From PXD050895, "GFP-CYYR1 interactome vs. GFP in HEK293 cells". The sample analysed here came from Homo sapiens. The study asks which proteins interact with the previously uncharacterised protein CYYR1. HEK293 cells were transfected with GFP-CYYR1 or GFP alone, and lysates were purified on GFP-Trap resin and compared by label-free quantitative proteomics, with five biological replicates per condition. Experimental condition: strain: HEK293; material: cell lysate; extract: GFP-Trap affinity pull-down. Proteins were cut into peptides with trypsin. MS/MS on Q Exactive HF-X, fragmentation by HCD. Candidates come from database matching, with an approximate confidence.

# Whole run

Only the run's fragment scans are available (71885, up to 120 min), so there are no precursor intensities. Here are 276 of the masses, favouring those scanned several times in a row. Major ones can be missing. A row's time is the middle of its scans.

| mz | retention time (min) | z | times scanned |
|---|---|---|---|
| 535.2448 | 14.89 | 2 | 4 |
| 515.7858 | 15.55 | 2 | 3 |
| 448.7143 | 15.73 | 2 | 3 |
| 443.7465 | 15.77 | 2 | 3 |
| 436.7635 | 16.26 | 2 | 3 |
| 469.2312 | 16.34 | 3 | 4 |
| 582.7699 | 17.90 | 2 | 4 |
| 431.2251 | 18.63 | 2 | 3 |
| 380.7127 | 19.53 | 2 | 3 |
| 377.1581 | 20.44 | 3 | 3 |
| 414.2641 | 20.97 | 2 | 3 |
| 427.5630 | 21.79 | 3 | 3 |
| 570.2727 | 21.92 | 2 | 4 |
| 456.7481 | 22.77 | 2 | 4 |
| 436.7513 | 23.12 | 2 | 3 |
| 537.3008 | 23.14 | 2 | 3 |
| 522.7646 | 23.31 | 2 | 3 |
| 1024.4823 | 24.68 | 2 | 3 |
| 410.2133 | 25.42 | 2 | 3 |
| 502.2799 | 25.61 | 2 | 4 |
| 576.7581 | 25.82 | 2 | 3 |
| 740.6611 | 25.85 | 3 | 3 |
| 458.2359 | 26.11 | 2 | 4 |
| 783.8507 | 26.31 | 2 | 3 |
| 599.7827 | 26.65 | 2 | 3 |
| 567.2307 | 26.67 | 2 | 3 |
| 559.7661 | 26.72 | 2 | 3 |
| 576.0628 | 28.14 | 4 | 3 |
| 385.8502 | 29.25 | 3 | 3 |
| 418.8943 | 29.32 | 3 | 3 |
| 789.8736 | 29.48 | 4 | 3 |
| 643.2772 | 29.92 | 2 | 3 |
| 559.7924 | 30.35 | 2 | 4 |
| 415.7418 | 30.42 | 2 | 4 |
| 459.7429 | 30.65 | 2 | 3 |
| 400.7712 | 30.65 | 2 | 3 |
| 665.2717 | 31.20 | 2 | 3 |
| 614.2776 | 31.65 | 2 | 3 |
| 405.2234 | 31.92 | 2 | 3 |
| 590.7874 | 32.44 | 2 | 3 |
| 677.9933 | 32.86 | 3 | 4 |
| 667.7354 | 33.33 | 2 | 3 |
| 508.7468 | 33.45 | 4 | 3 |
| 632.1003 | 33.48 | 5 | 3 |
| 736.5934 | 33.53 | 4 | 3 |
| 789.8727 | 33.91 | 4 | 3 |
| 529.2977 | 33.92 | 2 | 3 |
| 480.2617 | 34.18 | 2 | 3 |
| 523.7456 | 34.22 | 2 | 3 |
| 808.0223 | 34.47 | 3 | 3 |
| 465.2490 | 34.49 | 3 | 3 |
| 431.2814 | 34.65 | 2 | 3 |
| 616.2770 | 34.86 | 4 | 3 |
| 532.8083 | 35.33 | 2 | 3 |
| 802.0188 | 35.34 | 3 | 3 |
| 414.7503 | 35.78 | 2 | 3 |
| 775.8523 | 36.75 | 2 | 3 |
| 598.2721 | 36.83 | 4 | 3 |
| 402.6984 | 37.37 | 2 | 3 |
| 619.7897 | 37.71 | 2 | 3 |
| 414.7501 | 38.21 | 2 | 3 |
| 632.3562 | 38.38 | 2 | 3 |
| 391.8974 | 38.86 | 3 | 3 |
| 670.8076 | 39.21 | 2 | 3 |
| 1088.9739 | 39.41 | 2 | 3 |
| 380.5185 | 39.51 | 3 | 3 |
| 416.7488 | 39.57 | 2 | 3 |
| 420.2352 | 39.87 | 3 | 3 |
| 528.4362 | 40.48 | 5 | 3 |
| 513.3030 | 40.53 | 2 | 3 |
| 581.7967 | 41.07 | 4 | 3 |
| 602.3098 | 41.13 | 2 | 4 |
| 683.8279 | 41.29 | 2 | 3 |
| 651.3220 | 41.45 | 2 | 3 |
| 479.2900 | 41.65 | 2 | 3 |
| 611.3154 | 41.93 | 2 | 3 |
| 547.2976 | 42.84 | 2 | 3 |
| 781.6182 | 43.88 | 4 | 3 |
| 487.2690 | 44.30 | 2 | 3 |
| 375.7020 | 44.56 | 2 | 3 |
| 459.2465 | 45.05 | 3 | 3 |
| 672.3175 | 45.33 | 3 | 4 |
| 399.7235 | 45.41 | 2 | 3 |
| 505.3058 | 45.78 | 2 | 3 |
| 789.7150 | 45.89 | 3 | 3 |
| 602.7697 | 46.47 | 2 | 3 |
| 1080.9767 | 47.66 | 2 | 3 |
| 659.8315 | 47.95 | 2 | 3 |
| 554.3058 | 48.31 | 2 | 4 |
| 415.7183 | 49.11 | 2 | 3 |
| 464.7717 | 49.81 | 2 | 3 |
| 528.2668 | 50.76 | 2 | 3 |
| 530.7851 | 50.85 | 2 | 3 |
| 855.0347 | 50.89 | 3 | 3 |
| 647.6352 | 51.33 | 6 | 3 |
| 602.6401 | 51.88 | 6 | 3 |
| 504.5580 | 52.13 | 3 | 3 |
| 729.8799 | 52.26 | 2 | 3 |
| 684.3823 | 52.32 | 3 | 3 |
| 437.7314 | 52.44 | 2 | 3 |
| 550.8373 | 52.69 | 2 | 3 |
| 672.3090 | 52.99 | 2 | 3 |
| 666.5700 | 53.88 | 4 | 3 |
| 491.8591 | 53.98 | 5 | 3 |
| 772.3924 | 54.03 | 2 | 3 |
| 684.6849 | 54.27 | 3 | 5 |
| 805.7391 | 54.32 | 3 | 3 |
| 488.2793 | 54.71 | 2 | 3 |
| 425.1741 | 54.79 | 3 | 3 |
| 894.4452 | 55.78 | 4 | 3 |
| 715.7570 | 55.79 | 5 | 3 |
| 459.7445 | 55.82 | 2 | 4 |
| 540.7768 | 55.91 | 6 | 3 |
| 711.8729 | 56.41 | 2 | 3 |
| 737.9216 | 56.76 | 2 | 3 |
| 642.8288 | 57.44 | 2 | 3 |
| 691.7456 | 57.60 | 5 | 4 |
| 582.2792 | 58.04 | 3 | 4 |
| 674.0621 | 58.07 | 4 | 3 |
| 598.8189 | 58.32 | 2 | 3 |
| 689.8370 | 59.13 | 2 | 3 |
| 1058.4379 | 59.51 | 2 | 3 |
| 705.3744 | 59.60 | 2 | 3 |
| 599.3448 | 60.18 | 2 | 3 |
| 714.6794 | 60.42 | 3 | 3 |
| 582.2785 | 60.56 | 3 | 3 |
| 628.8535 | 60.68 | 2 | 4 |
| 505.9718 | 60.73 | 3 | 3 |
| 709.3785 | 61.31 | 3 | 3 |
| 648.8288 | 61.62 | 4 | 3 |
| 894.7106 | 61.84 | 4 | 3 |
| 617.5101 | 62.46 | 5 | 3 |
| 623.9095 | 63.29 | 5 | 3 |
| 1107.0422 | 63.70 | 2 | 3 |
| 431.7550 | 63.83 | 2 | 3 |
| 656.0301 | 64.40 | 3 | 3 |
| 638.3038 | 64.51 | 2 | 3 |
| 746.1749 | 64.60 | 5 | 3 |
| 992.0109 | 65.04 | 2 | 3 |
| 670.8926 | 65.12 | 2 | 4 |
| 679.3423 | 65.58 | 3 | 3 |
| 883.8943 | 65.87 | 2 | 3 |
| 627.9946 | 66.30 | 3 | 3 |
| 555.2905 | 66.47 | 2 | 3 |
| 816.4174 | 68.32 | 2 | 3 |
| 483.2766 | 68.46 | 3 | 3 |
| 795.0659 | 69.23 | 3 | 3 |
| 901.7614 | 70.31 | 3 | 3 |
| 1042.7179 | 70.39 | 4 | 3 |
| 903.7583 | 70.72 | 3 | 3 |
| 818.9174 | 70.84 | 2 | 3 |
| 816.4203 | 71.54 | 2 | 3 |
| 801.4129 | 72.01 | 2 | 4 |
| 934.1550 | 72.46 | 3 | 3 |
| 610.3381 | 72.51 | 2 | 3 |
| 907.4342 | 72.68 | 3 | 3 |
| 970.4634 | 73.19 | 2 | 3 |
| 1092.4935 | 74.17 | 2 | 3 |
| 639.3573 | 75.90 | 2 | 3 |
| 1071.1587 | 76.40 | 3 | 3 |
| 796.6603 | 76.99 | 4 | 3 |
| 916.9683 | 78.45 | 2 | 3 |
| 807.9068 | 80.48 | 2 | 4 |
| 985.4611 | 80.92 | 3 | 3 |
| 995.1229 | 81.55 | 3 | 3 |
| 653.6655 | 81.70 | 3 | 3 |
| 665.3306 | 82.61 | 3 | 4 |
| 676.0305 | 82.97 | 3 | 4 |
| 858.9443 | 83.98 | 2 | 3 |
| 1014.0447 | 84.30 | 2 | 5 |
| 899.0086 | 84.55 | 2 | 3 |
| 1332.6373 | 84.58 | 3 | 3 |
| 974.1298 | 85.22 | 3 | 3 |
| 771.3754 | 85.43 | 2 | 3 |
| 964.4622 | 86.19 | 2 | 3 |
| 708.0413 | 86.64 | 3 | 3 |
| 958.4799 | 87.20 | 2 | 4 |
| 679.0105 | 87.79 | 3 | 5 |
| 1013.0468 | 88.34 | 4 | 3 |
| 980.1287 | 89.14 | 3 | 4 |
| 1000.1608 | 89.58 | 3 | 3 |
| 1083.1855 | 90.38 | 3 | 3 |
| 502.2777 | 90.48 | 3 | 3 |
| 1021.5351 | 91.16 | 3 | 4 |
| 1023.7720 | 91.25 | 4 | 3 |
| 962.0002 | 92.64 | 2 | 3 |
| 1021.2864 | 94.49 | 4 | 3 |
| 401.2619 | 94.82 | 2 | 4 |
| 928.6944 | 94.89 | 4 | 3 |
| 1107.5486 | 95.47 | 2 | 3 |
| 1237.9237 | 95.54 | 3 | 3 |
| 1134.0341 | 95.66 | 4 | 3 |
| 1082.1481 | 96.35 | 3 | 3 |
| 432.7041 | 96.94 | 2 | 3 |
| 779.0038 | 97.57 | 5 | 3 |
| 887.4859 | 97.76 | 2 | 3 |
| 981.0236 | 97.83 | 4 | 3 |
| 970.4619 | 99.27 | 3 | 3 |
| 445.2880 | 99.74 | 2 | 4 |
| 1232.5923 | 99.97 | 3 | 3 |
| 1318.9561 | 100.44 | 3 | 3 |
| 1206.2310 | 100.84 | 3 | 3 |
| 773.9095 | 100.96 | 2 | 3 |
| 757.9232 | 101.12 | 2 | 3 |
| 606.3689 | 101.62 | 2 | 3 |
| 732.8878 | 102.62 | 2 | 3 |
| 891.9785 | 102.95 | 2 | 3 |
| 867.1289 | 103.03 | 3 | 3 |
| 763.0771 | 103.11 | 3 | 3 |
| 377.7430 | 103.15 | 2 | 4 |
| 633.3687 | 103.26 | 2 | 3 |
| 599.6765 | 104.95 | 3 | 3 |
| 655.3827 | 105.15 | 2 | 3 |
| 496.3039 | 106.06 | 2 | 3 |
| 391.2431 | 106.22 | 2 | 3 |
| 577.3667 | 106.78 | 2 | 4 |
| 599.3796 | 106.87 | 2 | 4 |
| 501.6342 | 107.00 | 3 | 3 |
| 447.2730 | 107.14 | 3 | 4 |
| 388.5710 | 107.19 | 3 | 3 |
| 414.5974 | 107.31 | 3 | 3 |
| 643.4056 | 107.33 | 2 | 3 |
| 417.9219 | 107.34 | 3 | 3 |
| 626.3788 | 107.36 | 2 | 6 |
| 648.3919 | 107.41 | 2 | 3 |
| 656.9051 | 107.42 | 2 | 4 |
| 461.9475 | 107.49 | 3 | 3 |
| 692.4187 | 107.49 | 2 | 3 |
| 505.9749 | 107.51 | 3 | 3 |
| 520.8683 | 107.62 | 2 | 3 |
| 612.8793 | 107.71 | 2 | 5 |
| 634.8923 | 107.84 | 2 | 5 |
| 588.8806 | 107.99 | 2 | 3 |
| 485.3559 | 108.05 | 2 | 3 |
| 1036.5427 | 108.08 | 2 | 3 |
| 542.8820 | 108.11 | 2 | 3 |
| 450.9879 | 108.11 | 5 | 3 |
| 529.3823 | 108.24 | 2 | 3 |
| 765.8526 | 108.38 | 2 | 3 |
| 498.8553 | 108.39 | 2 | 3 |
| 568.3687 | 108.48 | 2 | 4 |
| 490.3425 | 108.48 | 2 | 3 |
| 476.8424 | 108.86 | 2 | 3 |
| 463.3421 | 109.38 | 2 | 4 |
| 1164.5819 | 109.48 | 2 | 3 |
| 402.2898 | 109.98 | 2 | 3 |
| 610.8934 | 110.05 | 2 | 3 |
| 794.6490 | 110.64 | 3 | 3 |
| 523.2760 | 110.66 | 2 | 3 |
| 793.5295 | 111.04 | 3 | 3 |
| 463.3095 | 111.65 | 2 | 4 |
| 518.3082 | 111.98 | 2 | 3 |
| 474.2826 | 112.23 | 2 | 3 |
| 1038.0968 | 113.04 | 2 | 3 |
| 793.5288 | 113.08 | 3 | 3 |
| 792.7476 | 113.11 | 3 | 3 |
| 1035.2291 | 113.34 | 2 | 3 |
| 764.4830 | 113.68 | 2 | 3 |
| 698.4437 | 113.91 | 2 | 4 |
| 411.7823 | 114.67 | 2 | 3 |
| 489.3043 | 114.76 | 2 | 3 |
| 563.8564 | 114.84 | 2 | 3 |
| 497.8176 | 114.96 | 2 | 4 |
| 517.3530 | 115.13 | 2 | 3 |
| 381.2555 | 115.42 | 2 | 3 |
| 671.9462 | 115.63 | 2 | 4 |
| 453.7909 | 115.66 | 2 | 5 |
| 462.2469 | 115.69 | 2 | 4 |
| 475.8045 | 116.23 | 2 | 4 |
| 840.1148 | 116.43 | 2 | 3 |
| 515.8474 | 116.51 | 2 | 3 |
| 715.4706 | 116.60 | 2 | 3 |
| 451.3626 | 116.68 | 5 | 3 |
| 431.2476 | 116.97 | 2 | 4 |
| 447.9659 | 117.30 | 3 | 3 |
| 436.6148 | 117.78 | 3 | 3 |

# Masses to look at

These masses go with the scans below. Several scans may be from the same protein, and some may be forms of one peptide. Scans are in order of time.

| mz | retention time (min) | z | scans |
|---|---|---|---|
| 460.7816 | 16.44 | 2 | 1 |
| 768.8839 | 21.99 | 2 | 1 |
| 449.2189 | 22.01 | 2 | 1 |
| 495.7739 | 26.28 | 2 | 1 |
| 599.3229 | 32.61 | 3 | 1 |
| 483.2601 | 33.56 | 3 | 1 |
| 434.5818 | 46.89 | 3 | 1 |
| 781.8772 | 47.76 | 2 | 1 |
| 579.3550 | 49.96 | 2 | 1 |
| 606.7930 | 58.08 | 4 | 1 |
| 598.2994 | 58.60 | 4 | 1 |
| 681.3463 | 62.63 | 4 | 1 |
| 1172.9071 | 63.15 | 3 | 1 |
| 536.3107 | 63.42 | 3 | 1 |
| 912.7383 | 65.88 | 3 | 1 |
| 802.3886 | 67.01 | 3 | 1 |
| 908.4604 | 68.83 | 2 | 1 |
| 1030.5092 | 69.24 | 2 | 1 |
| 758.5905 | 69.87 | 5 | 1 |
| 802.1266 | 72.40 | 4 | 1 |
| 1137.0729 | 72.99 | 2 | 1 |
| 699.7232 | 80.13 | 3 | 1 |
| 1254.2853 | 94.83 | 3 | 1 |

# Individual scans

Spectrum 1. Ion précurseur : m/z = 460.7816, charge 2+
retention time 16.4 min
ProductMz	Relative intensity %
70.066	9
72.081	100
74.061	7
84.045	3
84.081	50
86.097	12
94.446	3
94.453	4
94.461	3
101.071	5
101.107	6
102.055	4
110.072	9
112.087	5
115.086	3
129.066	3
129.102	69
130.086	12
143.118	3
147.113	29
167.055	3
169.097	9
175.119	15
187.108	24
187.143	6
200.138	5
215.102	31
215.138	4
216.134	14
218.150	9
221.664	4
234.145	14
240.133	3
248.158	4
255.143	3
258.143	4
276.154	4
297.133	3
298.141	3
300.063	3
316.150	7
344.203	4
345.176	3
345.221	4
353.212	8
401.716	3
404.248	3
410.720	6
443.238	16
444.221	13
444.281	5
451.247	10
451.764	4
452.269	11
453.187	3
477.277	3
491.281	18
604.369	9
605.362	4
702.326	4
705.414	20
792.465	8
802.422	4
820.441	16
Annotation: {"147.113": "y1", "234.145": "y2", "444.281": "y4", "792.465": "y7", "477.277": "b4", "129.102": "y1-H2O", "130.086": "y1-NH3", "216.134": "y2-H2O", "169.097": "b2-NH3", "101.107": "a1", "452.269": "precursor-NH3(2+)", "70.066": "P immonium", "84.081": "K-NH3 immonium", "86.097": "L/I immonium"}
Interpretation: KGYKPLSK (confident)
Further peaks fit a co-eluting peptide: VDTLSKEK, 2+, precursor 460.26. Ions: b2 215.102, y2 276.154, b3 316.150, y3 404.248, y4 491.281, y5 604.369, y6 705.414, y7 820.441

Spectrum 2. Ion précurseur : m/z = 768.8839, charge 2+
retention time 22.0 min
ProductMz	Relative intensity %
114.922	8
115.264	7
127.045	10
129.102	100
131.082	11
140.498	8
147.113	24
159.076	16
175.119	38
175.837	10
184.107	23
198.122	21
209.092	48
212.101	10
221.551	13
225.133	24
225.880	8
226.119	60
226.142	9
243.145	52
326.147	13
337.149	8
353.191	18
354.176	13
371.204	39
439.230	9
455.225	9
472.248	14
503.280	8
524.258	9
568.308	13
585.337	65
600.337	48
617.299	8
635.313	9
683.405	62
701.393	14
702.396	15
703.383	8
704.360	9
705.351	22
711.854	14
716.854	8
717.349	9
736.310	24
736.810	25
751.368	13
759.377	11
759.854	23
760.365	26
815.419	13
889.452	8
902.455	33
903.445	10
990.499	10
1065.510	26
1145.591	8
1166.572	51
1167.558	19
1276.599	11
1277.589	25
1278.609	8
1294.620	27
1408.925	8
Annotation: {"147.113": "y1", "585.337": "y5", "815.419": "y7", "902.455": "y8", "1065.510": "y9", "1166.572": "y10", "1294.620": "y11", "711.854": "y12(2+)", "243.145": "b2", "371.204": "b3", "472.248": "b4", "635.313": "b5", "1277.589": "b11", "129.102": "y1-H2O", "568.308": "y5-NH3", "524.258": "y9-H2O(2+)", "1276.599": "y11-H2O", "225.133": "b2-H2O", "226.119": "b2-NH3", "353.191": "b3-H2O", "354.176": "b3-NH3", "455.225": "b4-NH3", "617.299": "b5-H2O", "760.365": "precursor-NH3(2+)", "184.107": "int PN-CO", "212.101": "int PN", "326.147": "int PNN", "439.230": "int PNNL"}
Interpretation: NKQTYSTEPNNLK (confident)

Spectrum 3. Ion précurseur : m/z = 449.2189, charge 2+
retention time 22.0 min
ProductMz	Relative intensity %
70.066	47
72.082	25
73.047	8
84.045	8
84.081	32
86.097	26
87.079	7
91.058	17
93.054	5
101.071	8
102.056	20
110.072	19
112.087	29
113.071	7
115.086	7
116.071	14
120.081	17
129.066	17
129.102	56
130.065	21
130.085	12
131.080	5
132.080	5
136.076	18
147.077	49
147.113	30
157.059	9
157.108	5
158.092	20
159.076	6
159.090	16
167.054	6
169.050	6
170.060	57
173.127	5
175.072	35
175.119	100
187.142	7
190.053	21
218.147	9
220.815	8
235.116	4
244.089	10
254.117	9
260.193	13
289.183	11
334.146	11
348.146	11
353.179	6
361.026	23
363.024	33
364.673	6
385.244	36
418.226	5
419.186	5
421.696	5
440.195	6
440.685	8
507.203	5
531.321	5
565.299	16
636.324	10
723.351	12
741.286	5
Annotation: {"147.113": "y1", "218.147": "y2", "289.183": "y3", "418.226": "y4", "565.299": "y5", "636.324": "y6", "723.351": "y7", "175.072": "b2", "129.102": "y1-H2O", "130.085": "y1-NH3", "353.179": "y7-H2O(2+)", "157.059": "b2-H2O", "244.089": "b3-H2O", "147.077": "a2", "419.186": "int AFEA", "84.045": "E-H2O immonium", "84.081": "K-NH3 immonium", "102.056": "E immonium", "120.081": "F immonium"}
Interpretation: SSSAFEAAK (confident)

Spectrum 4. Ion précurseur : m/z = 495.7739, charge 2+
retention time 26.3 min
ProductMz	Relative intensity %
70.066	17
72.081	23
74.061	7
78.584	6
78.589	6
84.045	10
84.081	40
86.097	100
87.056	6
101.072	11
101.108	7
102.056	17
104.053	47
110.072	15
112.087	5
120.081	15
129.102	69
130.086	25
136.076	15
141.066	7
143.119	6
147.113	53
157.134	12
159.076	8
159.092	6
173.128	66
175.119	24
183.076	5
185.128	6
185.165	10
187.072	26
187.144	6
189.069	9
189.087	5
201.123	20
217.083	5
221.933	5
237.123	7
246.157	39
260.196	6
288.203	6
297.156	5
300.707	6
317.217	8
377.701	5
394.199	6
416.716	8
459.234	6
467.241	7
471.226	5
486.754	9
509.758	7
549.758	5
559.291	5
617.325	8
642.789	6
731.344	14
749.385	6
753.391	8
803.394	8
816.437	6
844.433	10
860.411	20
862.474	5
Annotation: no assignments
Interpretation: none found

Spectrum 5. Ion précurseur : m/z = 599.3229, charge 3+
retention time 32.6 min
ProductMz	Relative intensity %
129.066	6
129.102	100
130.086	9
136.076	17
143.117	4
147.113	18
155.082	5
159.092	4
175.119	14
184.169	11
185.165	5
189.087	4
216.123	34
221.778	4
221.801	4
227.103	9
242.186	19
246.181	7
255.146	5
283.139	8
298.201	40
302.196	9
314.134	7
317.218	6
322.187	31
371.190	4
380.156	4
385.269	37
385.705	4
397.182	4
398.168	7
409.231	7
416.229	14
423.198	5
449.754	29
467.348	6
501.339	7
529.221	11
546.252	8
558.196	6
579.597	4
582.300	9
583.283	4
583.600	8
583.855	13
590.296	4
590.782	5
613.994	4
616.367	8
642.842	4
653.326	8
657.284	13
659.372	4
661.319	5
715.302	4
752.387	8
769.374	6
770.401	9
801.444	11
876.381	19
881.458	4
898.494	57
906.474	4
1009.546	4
Annotation: {"147.113": "y1", "246.181": "y2", "317.218": "y3", "501.339": "y5", "616.367": "y6", "801.444": "y8", "898.494": "y9", "449.754": "y9(2+)", "242.186": "b2", "770.401": "b7", "385.705": "b7(2+)", "129.102": "y1-H2O", "130.086": "y1-NH3", "769.374": "y15-NH3(2+)", "752.387": "b7-H2O", "283.139": "int QPG", "314.134": "int PES", "371.190": "int DALA", "398.168": "int PGQD", "529.221": "int PESSQ", "657.284": "int PESSQQ"}
Interpretation: LKPESSQQPGQDALAVK (confident)

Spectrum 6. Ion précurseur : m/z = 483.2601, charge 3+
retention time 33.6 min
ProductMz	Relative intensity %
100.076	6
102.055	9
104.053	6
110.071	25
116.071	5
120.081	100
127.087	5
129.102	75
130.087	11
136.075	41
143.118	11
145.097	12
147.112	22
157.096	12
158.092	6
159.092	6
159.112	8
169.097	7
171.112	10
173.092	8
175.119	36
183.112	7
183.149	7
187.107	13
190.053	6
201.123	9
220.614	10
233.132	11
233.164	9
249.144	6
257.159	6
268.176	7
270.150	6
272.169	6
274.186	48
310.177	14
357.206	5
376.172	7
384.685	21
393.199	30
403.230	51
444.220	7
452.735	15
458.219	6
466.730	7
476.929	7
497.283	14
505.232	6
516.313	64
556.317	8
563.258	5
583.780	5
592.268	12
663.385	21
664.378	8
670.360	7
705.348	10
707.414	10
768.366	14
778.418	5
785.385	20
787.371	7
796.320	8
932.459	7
Annotation: {"175.119": "y1", "274.186": "y2", "403.230": "y3", "516.313": "y4", "663.385": "y5", "778.418": "y6", "556.317": "b5", "670.360": "b6", "785.385": "b7", "393.199": "b7(2+)", "932.459": "b8", "466.730": "b8(2+)", "158.092": "y1-NH3", "257.159": "y2-NH3", "268.176": "b2-NH3", "270.150": "b5-NH3(2+)", "768.366": "b7-NH3", "384.685": "b7-NH3(2+)", "458.219": "b8-NH3(2+)", "129.102": "int VG-CO", "157.096": "int VG", "505.232": "int DFLE", "102.055": "E immonium", "120.081": "F immonium"}
Interpretation: KRVGDNDFLEVR (confident)

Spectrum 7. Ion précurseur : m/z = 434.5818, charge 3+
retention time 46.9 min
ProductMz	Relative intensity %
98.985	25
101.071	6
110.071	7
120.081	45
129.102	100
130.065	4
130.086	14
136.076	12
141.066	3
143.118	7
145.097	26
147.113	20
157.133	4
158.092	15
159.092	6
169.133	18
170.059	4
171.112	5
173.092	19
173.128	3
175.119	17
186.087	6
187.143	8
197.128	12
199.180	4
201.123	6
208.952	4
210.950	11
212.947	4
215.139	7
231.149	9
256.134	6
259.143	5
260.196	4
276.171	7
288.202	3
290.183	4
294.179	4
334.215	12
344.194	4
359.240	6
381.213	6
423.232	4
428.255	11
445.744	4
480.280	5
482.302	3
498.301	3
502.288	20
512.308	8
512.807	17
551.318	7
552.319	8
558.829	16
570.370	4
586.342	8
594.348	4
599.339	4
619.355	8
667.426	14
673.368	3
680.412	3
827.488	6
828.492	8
Annotation: {"175.119": "y1", "288.202": "y2", "359.240": "y3", "619.355": "y5", "445.744": "y7(2+)", "502.288": "y8(2+)", "558.829": "y9(2+)", "594.348": "y10(2+)", "186.087": "b2", "276.171": "b5-NH3(2+)", "158.092": "a2", "136.076": "Y immonium"}
Interpretation: NALLRDPYALR (confident)

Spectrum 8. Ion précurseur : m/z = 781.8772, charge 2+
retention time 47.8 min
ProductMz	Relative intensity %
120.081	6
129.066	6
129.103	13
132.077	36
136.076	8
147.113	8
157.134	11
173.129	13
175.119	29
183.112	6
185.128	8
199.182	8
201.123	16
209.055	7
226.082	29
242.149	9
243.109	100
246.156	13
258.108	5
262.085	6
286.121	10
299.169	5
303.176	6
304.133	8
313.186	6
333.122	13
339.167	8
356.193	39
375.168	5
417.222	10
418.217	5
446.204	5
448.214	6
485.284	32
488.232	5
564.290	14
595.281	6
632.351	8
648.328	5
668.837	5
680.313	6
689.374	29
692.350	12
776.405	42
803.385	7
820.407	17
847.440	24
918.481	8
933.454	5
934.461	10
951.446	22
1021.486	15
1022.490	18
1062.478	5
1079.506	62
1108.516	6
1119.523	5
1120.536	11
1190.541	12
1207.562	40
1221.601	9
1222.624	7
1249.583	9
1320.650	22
Annotation: {"175.119": "y1", "303.176": "y2", "417.222": "y3", "564.290": "y4", "692.350": "y5", "820.407": "y6", "951.446": "y7", "1022.490": "y8", "1079.506": "y9", "1207.562": "y10", "1320.650": "y11", "243.109": "b2", "356.193": "b3", "803.385": "y6-NH3", "1062.478": "y9-NH3", "1190.541": "y10-NH3", "226.082": "b2-NH3", "339.167": "b3-NH3", "595.281": "b6-NH3", "129.066": "int GA", "242.149": "int QL", "120.081": "F immonium"}
Interpretation: NQLQGAMQQFNQR (confident)

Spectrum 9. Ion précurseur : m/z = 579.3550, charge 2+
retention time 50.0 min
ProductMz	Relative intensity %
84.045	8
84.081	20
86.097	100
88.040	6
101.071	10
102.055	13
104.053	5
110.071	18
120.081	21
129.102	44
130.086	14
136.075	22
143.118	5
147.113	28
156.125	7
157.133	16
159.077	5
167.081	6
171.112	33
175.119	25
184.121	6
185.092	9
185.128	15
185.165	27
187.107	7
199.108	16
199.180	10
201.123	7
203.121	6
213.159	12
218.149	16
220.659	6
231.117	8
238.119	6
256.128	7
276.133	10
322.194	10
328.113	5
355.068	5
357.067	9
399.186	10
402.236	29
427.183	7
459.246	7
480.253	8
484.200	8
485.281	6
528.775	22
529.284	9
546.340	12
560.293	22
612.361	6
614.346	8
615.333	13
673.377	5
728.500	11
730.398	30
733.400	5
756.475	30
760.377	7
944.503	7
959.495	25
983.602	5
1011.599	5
Annotation: {"147.113": "y1", "218.149": "y2", "402.236": "y4", "546.340": "b4", "756.475": "b6", "1011.599": "b9", "129.102": "y1-H2O", "130.086": "y1-NH3", "201.123": "y2-NH3", "983.602": "y9-H2O", "238.119": "int PSA-H2O", "256.128": "int PSA", "84.081": "K-NH3 immonium", "86.097": "L/I immonium", "136.075": "Y immonium"}
Interpretation: RIYIPLPSAK (confident)

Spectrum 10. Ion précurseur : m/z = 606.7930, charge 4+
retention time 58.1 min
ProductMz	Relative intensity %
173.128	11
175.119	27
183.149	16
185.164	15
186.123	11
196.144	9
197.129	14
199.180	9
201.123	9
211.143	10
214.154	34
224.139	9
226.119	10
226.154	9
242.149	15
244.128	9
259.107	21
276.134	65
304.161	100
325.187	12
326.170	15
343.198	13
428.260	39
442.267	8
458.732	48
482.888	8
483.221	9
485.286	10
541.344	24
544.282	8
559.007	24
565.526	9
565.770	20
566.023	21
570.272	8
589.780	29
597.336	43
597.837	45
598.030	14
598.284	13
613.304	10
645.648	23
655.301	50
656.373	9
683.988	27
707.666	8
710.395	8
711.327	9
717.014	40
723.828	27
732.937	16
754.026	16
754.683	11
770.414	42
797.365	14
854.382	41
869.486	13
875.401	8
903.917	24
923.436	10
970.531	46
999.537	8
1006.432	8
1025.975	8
Annotation: {"175.119": "y1", "304.161": "y2", "458.732": "y8(2+)", "589.780": "y10(2+)", "655.301": "y11(2+)", "723.828": "y12(2+)", "482.888": "y12(3+)", "797.365": "y13(2+)", "854.382": "y14(2+)", "903.917": "y15(2+)", "645.648": "y16(3+)", "683.988": "y17(3+)", "717.014": "y18(3+)", "276.134": "b2", "707.666": "b18(3+)", "259.107": "b2-NH3", "244.128": "int DK", "343.198": "int VDK", "442.267": "int VDKV", "483.221": "y12(3+) 13C"}
Interpretation: FQVDKVNFHMFDVGGQRDER (confident)

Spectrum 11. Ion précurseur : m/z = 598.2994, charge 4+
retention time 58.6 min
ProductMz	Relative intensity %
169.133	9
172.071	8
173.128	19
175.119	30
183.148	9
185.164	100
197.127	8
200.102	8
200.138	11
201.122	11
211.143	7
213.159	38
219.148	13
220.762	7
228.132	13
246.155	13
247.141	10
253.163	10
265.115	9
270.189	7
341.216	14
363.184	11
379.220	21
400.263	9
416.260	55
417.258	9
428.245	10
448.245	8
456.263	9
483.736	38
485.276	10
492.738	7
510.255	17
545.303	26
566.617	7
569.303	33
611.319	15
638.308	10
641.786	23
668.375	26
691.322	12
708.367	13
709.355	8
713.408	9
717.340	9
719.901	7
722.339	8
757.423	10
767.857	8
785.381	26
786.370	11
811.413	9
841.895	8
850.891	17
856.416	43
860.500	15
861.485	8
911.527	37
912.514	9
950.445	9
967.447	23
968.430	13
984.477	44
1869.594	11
Annotation: {"175.119": "y1", "246.155": "y2", "416.260": "y4", "545.303": "y5", "708.367": "y6", "270.189": "b2", "569.303": "b5", "668.375": "b6", "253.163": "b2-NH3"}
Interpretation: LRPSDVPDKYYSFNYEGIAR (fairly confident)
Further peaks fit a co-eluting peptide: LVQAFQFTDK, 2+, precursor 598.82. Ions: b2 213.159, b3 341.216, y3 363.184, y4 510.255, y6 785.381, y7 856.416, y8 984.477

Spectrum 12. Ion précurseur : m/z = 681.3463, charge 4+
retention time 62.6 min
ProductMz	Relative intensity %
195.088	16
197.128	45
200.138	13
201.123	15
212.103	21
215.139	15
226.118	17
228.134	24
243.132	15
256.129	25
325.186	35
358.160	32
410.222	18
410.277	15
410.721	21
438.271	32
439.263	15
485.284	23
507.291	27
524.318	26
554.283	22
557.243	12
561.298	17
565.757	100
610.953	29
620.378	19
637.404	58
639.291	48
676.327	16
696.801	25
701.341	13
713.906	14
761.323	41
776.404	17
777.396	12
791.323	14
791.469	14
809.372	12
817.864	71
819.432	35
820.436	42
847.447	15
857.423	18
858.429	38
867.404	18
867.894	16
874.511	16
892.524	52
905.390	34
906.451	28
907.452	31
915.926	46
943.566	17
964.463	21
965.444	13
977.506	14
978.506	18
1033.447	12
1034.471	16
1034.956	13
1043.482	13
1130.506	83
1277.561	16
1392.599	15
Annotation: {"561.298": "y4", "676.327": "y5", "226.118": "y5(3+)", "905.390": "y7", "1033.447": "y8", "1130.506": "y9", "565.757": "y9(2+)", "1277.561": "y10", "639.291": "y10(2+)", "1392.599": "y11", "696.801": "y11(2+)", "761.323": "y12(2+)", "817.864": "y13(2+)", "867.404": "y14(2+)", "915.926": "y15(2+)", "610.953": "y15(3+)", "1043.482": "y18(2+)", "200.138": "b2", "410.277": "b4", "524.318": "b5", "637.404": "b6", "791.469": "b8", "892.524": "b9", "557.243": "y9-NH3(2+)", "1034.471": "y18-H2O(2+)", "1034.956": "y18-NH3(2+)", "197.128": "b4-NH3(2+)", "507.291": "b5-NH3", "620.378": "b6-NH3", "874.511": "b9-H2O", "215.139": "int LE-CO", "228.134": "int LN", "243.132": "int LE", "256.129": "int PGT", "325.186": "int PLN", "358.160": "int LED", "438.271": "int PLNI", "554.283": "int PVLED"}
Interpretation: KAPLNIPGTPVLEDFPQNDDEKER (confident)

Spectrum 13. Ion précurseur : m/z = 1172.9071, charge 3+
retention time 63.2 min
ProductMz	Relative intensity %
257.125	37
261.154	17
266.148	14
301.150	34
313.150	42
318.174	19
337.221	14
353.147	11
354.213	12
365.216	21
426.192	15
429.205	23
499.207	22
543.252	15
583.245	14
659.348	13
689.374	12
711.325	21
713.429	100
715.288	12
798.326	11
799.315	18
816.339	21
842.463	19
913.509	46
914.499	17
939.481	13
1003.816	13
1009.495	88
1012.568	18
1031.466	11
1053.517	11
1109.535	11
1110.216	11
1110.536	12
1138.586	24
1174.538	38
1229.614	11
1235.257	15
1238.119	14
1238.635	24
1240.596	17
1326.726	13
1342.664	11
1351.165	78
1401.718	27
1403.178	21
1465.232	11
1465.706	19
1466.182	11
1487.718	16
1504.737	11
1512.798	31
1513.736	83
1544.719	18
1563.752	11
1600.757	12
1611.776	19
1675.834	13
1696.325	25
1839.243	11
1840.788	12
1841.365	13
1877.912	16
Annotation: {"261.154": "y2", "713.429": "y6", "842.463": "y7", "913.509": "y8", "1012.568": "y9", "1326.726": "y12", "1512.798": "y14", "1675.834": "y15", "1877.912": "y17", "939.481": "y17(2+)", "1053.517": "y19(2+)", "1138.586": "y21(2+)", "1238.119": "y23(2+)", "1351.165": "y25(2+)", "1401.718": "y26(2+)", "1487.718": "y28(2+)", "1544.719": "y29(2+)", "301.150": "b3", "429.205": "b4", "543.252": "b5", "715.288": "b7", "816.339": "b8", "1229.614": "y23-NH3(2+)", "1342.664": "y25-NH3(2+)", "583.245": "b6-NH3", "798.326": "b8-H2O", "799.315": "b8-NH3", "354.213": "int PQK", "426.192": "int PEAQ"}
Interpretation: TAQQNGDTPEAQGLDITTYGESNLVAEPQKVNK (confident)

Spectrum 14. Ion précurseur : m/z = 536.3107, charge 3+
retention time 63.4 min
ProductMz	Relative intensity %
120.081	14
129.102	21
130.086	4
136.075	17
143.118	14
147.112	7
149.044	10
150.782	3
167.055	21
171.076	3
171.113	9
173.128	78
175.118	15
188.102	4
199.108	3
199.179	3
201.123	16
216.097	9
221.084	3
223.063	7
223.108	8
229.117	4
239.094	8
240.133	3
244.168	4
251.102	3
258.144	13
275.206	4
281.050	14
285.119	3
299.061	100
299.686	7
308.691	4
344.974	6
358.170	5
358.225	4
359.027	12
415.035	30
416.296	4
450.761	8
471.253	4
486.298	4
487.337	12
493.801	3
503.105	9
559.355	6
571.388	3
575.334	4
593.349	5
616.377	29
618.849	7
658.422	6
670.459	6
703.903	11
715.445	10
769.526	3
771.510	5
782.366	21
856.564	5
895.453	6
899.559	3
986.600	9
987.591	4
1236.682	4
Annotation: no assignments
Interpretation: not identified

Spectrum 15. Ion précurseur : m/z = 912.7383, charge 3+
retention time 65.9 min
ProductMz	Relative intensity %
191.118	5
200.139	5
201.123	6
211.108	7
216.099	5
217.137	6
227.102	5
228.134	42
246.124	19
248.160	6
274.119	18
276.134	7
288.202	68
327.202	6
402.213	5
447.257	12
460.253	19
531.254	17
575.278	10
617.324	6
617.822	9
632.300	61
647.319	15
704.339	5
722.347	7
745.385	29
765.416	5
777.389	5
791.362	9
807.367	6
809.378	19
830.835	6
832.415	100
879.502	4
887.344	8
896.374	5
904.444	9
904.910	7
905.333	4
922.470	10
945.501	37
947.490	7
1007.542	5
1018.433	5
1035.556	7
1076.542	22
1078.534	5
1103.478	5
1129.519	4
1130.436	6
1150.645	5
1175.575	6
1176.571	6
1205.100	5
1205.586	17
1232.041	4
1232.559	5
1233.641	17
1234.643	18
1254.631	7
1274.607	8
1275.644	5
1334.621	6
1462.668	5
Annotation: {"288.202": "y2", "460.253": "y4", "575.278": "y5", "632.300": "y6", "745.385": "y7", "832.415": "y8", "945.501": "y9", "1076.542": "y10", "1205.586": "y11", "1334.621": "y12", "1462.668": "y13", "1103.478": "y20(2+)", "1232.041": "y22(2+)", "274.119": "b2", "402.213": "b3", "531.254": "b4", "830.835": "b14(2+)", "896.374": "b15(2+)", "887.344": "b15-H2O(2+)", "246.124": "a2", "200.139": "int QV-CO", "201.123": "int IS", "228.134": "int QV"}
Interpretation: SWKEP[Oxidation]CQVQS[Dehydrated]CQEEMISLGDGDIR (tentative)

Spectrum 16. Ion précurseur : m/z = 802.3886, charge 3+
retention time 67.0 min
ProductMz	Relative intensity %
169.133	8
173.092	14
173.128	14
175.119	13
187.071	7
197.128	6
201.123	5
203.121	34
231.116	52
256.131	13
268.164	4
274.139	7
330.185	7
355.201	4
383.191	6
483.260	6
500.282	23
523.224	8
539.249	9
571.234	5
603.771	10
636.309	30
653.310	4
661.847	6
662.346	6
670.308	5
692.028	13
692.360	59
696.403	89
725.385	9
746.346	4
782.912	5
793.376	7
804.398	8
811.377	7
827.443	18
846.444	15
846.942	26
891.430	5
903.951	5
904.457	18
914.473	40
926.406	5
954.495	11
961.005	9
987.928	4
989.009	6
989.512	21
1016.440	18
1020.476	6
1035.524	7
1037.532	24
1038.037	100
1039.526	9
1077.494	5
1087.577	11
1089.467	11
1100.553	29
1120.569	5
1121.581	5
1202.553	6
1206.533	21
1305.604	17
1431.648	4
Annotation: {"175.119": "y1", "500.282": "y4", "696.403": "y6", "827.443": "y7", "914.473": "y8", "1100.553": "y9", "523.224": "b5", "636.309": "b6", "804.398": "b8", "891.430": "b9", "1020.476": "b10", "1077.494": "b11", "539.249": "b11(2+)", "1206.533": "b12", "603.771": "b12(2+)", "1305.604": "b13", "653.310": "b13(2+)", "746.346": "b14(2+)", "483.260": "y4-NH3", "256.131": "int PAS", "571.234": "int PASEGE"}
Interpretation: AAQHDLPASEGEVWSMPVPVER (confident)
Further peaks fit a co-eluting peptide: TATVGGAMMGSTHIYDMSTVMSR, 3+, precursor 802.03. Ions: b2 173.092, b3 274.139, y7 811.377, y8 926.406, y9 1089.467, y10 1202.553

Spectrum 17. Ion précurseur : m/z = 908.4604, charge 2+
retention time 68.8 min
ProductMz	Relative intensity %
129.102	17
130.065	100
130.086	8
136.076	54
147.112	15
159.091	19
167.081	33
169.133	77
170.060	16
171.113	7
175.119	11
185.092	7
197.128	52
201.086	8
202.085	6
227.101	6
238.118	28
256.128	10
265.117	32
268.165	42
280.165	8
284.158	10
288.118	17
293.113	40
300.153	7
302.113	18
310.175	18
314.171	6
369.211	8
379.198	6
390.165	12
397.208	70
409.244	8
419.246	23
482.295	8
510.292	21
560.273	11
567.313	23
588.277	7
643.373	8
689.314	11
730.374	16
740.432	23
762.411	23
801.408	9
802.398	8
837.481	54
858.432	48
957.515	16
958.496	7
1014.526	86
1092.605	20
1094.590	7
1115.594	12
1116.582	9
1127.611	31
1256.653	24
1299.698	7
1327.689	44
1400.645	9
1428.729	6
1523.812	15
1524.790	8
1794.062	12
Annotation: {"147.112": "y1", "310.175": "y2", "409.244": "y3", "510.292": "y4", "567.313": "y5", "730.374": "y6", "801.408": "y7", "858.432": "y8", "957.515": "y9", "1014.526": "y10", "1127.611": "y11", "1256.653": "y12", "1327.689": "y13", "1523.812": "y15", "762.411": "y15(2+)", "293.113": "b2", "390.165": "b3", "560.273": "b5", "689.314": "b6", "802.398": "b7", "958.496": "b9", "129.102": "y1-H2O", "130.086": "y1-NH3", "265.117": "a2", "169.133": "int PV-CO", "171.113": "int VA", "197.128": "int PV", "201.086": "int AE", "227.101": "int EP", "268.165": "int PVA", "300.153": "int VAE", "314.171": "int AEI", "397.208": "int EPVA", "136.076": "Y immonium"}
Interpretation: YEPVAEIGVGAYGTVYK (confident)

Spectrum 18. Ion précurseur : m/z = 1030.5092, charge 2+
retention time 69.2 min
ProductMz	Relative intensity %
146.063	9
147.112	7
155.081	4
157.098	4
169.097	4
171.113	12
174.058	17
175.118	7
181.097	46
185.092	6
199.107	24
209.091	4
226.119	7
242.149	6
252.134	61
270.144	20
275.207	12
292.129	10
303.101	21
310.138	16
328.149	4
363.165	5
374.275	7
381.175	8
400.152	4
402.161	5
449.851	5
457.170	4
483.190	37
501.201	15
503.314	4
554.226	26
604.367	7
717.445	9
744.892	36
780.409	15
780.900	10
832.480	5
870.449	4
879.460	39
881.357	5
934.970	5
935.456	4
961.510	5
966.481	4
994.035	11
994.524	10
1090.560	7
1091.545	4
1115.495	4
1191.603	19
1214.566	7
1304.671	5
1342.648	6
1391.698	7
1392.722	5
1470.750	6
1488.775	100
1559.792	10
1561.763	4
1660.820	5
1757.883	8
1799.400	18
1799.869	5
Annotation: {"147.112": "y1", "275.207": "y2", "374.275": "y3", "503.314": "y4", "604.367": "y5", "717.445": "y6", "832.480": "y7", "961.510": "y8", "1090.560": "y9", "1191.603": "y10", "1304.671": "y11", "1488.775": "y13", "744.892": "y13(2+)", "1559.792": "y14", "780.409": "y14(2+)", "1757.883": "y16", "879.460": "y16(2+)", "174.058": "b1", "303.101": "b2", "400.152": "b3", "501.201": "b4", "1470.750": "y13-H2O", "870.449": "y16-H2O(2+)", "934.970": "y17-H2O(2+)", "935.456": "y17-NH3(2+)", "483.190": "b4-H2O", "554.226": "b5-H2O", "146.063": "a1", "157.098": "int PS-CO", "169.097": "int AP", "171.113": "int PT-CO", "181.097": "int PT-H2O", "185.092": "int PS", "199.107": "int PT", "252.134": "int PTA-H2O", "270.144": "int PTA", "310.138": "int EPT-H2O", "328.149": "int EPT"}
Interpretation: [Acetyl]-MEPTAPSLTEEDLTEVKK (confident)

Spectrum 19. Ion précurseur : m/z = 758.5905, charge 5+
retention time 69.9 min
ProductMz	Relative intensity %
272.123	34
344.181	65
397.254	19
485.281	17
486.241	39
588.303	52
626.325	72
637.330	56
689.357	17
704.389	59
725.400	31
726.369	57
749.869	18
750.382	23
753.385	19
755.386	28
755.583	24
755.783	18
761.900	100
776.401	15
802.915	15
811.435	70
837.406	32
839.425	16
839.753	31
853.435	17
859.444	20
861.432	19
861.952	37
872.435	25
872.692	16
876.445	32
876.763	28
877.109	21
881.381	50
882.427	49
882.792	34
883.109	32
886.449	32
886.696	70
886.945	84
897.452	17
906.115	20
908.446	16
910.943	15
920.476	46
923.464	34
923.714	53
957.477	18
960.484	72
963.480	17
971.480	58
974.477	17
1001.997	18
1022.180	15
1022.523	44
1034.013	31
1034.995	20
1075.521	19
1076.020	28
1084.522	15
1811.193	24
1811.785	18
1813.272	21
Annotation: {"397.254": "y3", "626.325": "y6", "725.400": "y7", "704.389": "y13(2+)", "761.900": "y14(2+)", "811.435": "y15(2+)", "861.952": "y16(2+)", "753.385": "y21(3+)", "897.452": "y24(3+)", "960.484": "b18(2+)", "1034.013": "b19(2+)", "1084.522": "b20(2+)", "1022.180": "b28(3+)", "802.915": "y15-NH3(2+)", "853.435": "y16-NH3(2+)", "1075.521": "b20-H2O(2+)", "1076.020": "b20-NH3(2+)"}
Interpretation: VFGPGIEGKDVFREATTDFTVDSRPLTQVGGDHIK (fairly confident)

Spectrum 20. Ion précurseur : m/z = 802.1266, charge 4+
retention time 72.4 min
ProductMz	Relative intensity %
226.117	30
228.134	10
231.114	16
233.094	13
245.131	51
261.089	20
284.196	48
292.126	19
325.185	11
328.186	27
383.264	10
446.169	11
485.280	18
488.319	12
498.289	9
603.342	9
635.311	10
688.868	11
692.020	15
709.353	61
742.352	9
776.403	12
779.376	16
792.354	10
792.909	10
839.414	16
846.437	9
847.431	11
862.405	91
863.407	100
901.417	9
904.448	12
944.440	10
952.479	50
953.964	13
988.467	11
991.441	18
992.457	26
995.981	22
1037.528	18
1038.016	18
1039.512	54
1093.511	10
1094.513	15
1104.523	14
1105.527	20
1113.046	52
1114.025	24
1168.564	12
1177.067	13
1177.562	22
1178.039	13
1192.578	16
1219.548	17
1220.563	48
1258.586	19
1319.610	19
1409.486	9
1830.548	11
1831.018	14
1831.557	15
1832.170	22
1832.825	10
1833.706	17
Annotation: {"488.319": "y4", "603.342": "y5", "688.868": "y12(2+)", "952.479": "y16(2+)", "635.311": "y16(3+)", "995.981": "y17(2+)", "1039.512": "y18(2+)", "1113.046": "y19(2+)", "742.352": "y19(3+)", "1177.067": "y20(2+)", "1258.586": "y21(2+)", "839.414": "y21(3+)", "245.131": "b2", "944.440": "b24(3+)", "1104.523": "y19-NH3(2+)", "1168.564": "y20-NH3(2+)", "446.169": "int MEGQ", "1177.562": "y20(2+) 13C"}
Interpretation: MIMEGQYQFSSPEWDDRSSTVKDLISR (fairly confident)
Further peaks fit a co-eluting peptide: AVLVDLEPGTMDSVR, 2+, precursor 801.41. Ions: b3 284.196, b4 383.264, b5 498.289, y8 862.405, y9 991.441, y11 1219.548

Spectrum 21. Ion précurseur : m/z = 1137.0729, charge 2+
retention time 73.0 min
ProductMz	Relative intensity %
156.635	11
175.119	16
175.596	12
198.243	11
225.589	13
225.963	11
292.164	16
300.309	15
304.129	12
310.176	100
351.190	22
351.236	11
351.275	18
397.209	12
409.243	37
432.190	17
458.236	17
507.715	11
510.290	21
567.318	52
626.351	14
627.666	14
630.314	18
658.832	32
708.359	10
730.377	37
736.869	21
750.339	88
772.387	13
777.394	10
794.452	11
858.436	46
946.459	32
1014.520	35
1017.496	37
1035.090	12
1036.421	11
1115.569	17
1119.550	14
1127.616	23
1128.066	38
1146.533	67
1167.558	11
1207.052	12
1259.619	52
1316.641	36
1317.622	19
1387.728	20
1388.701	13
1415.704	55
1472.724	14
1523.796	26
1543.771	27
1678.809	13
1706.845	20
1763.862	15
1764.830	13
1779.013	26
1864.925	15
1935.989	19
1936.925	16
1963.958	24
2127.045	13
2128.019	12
Relative to scan 17, this peptide measures about 457.22 Da heavier. Shared peaks include scan 17's y3, y4, y5, y6, y8, y10, y11 and y15. Shifted by that mass: scan 17's b2 to 750.339 (b6 here), b5 to 1017.496 (b9 here), b6 to 1146.533 (b10 here), b7 to 1259.619 (b11 here), b9 to 1415.704 (b13 here).
Annotation: {"310.176": "y2", "409.243": "y3", "510.290": "y4", "567.318": "y5", "730.377": "y6", "858.436": "y8", "1014.520": "y10", "1127.616": "y11", "1523.796": "y15", "458.236": "b4", "750.339": "b6", "946.459": "b8", "1017.496": "b9", "1146.533": "b10", "1259.619": "b11", "630.314": "b11(2+)", "1316.641": "b12", "658.832": "b12(2+)", "1415.704": "b13", "708.359": "b13(2+)", "1472.724": "b14", "736.869": "b14(2+)", "1543.771": "b15", "772.387": "b15(2+)", "1706.845": "b16", "1763.862": "b17", "1864.925": "b18", "1963.958": "b19", "2127.045": "b20", "292.164": "y2-H2O", "1128.066": "precursor-H2O(2+)", "397.209": "int EPVA"}
Interpretation: [Acetyl]-ATSRYEPVAEIGVGAYGTVYK (confident)

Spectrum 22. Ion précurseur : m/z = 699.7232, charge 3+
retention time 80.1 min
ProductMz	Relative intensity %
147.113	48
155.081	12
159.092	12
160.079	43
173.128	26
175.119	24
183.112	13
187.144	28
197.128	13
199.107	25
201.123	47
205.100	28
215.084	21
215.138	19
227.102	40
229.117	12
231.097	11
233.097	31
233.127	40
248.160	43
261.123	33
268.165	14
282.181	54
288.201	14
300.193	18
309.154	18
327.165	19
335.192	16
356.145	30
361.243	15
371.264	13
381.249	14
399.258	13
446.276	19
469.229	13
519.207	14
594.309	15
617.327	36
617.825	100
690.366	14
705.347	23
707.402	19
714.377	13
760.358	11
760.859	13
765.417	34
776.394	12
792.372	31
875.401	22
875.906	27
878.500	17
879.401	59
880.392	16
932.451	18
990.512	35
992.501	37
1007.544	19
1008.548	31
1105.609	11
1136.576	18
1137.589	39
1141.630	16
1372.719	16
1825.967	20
Annotation: {"175.119": "y1", "288.201": "y2", "446.276": "y4", "705.347": "y7", "792.372": "y8", "879.401": "y9", "992.501": "y10", "1372.719": "y14", "201.123": "b2", "300.193": "b3", "399.258": "b4", "183.112": "b2-H2O", "282.181": "b3-H2O", "381.249": "b4-H2O", "707.402": "b7-H2O", "173.128": "a2", "371.264": "a4", "268.165": "int PGL", "309.154": "int PTQ-H2O", "327.165": "int PTQ"}
Interpretation: ISVVPTQPGLLLSSSGDGTLR (confident)

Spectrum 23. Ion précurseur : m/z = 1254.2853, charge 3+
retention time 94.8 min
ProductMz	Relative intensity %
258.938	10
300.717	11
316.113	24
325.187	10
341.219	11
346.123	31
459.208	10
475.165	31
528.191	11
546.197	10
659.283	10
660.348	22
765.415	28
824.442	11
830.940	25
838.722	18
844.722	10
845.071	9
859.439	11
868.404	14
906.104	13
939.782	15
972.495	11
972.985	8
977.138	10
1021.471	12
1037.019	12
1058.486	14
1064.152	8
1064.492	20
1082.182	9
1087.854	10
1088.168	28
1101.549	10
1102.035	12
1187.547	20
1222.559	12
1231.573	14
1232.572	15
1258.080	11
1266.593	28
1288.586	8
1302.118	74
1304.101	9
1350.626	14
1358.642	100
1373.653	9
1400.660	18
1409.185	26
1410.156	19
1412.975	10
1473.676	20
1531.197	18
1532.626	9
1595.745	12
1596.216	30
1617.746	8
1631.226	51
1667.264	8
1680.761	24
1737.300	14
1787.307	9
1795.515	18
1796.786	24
Annotation: {"824.442": "b7", "660.348": "b12(2+)", "765.415": "b14(2+)", "830.940": "b15(2+)", "859.439": "b16(2+)", "972.495": "b18(2+)", "1037.019": "b19(2+)", "1101.549": "b20(2+)", "1187.547": "b22(2+)", "1266.593": "b24(2+)", "1302.118": "b25(2+)", "1358.642": "b26(2+)", "1409.185": "b27(2+)", "1473.676": "b28(2+)", "1531.197": "b29(2+)", "1595.745": "b30(2+)", "1631.226": "b31(2+)", "1680.761": "b32(2+)", "1737.300": "b33(2+)", "1222.559": "b23-NH3(2+)", "1258.080": "b24-NH3(2+)", "1400.660": "b27-NH3(2+)", "316.113": "int EEG", "346.123": "int TED", "459.208": "int ITED", "475.165": "int TEDE"}
Interpretation: AALFQHRPPGPFPIMGPEEEGDSAAITEDEAVLVLG (fairly confident)

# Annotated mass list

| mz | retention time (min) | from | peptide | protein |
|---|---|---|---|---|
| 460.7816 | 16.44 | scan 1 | KGYKPLSK | KNSTRN |
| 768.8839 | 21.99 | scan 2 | NKQTYSTEPNNLK | RPL28 |
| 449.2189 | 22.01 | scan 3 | SSSAFEAAK | WWP1 |
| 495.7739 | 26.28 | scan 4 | unlabelled | - |
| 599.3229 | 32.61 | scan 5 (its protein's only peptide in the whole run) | LKPESSQQPGQDALAVK | ZBED1 (rests on one peptide) |
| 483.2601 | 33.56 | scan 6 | KRVGDNDFLEVR | GTPBP1 |
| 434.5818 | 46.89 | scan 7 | NALLRDPYALR | PHKG2 |
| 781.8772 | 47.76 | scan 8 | NQLQGAMQQFNQR | WWP1 |
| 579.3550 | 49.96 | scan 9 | RIYIPLPSAK | KATNA1 |
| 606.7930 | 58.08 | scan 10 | FQVDKVNFHMFDVGGQRDER | GNAS (or a close relative) |
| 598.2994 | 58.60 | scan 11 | LRPSDVPDKYYSFNYEGIAR | ENPP1 |
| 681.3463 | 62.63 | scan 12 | KAPLNIPGTPVLEDFPQNDDEKER | NCAPH |
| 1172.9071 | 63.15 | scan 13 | TAQQNGDTPEAQGLDITTYGESNLVAEPQKVNK | NCAPH |
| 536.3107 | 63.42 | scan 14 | unlabelled | - |
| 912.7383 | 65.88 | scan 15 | SWKEP[Oxidation]CQVQS[Dehydrated]CQEEMISLGDGDIR (only a guess) | NCAPH, if the peptide is right |
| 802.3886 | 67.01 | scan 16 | AAQHDLPASEGEVWSMPVPVER | KATNA1 |
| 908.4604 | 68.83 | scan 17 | YEPVAEIGVGAYGTVYK | CDK4 |
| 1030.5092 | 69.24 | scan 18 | [Acetyl]-MEPTAPSLTEEDLTEVKK | BCL10 |
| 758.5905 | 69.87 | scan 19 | VFGPGIEGKDVFREATTDFTVDSRPLTQVGGDHIK | FLNB |
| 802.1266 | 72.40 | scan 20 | MIMEGQYQFSSPEWDDRSSTVKDLISR | PHKG2 |
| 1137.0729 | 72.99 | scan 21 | [Acetyl]-ATSRYEPVAEIGVGAYGTVYK | CDK4 |
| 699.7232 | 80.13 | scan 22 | ISVVPTQPGLLLSSSGDGTLR | WDR4 |
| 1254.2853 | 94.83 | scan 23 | AALFQHRPPGPFPIMGPEEEGDSAAITEDEAVLVLG | PHKG2 |

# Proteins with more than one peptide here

- Scans 3 and 8: 2 peptides of NEDD4-like E3 ubiquitin-protein ligase WWP1 (WWP1, Q9H0M0). These scans cover residues 320-328 and 428-440 of its 922 residues.
- Scans 7, 20 and 23: 3 peptides of Phosphorylase b kinase gamma catalytic chain, liver/testis isoform (PHKG2, P15735). These scans cover residues 244-270, 334-344 and 371-406 of its 406 residues.
- Scans 9 and 16: 2 peptides of Katanin p60 ATPase-containing subunit A1 (KATNA1, O75449). These scans cover residues 85-106 and 376-385 of its 491 residues.
- Scans 12 and 13: 2 peptides of Condensin complex subunit 2 (NCAPH, Q15003). These scans cover residues 41-64 and 598-630 of its 741 residues. Scan 15 may belong here too.
- Scans 17 and 21: 2 peptides of Cyclin-dependent kinase 4 (CDK4, P11802). These scans cover residues 2-22 of its 303 residues.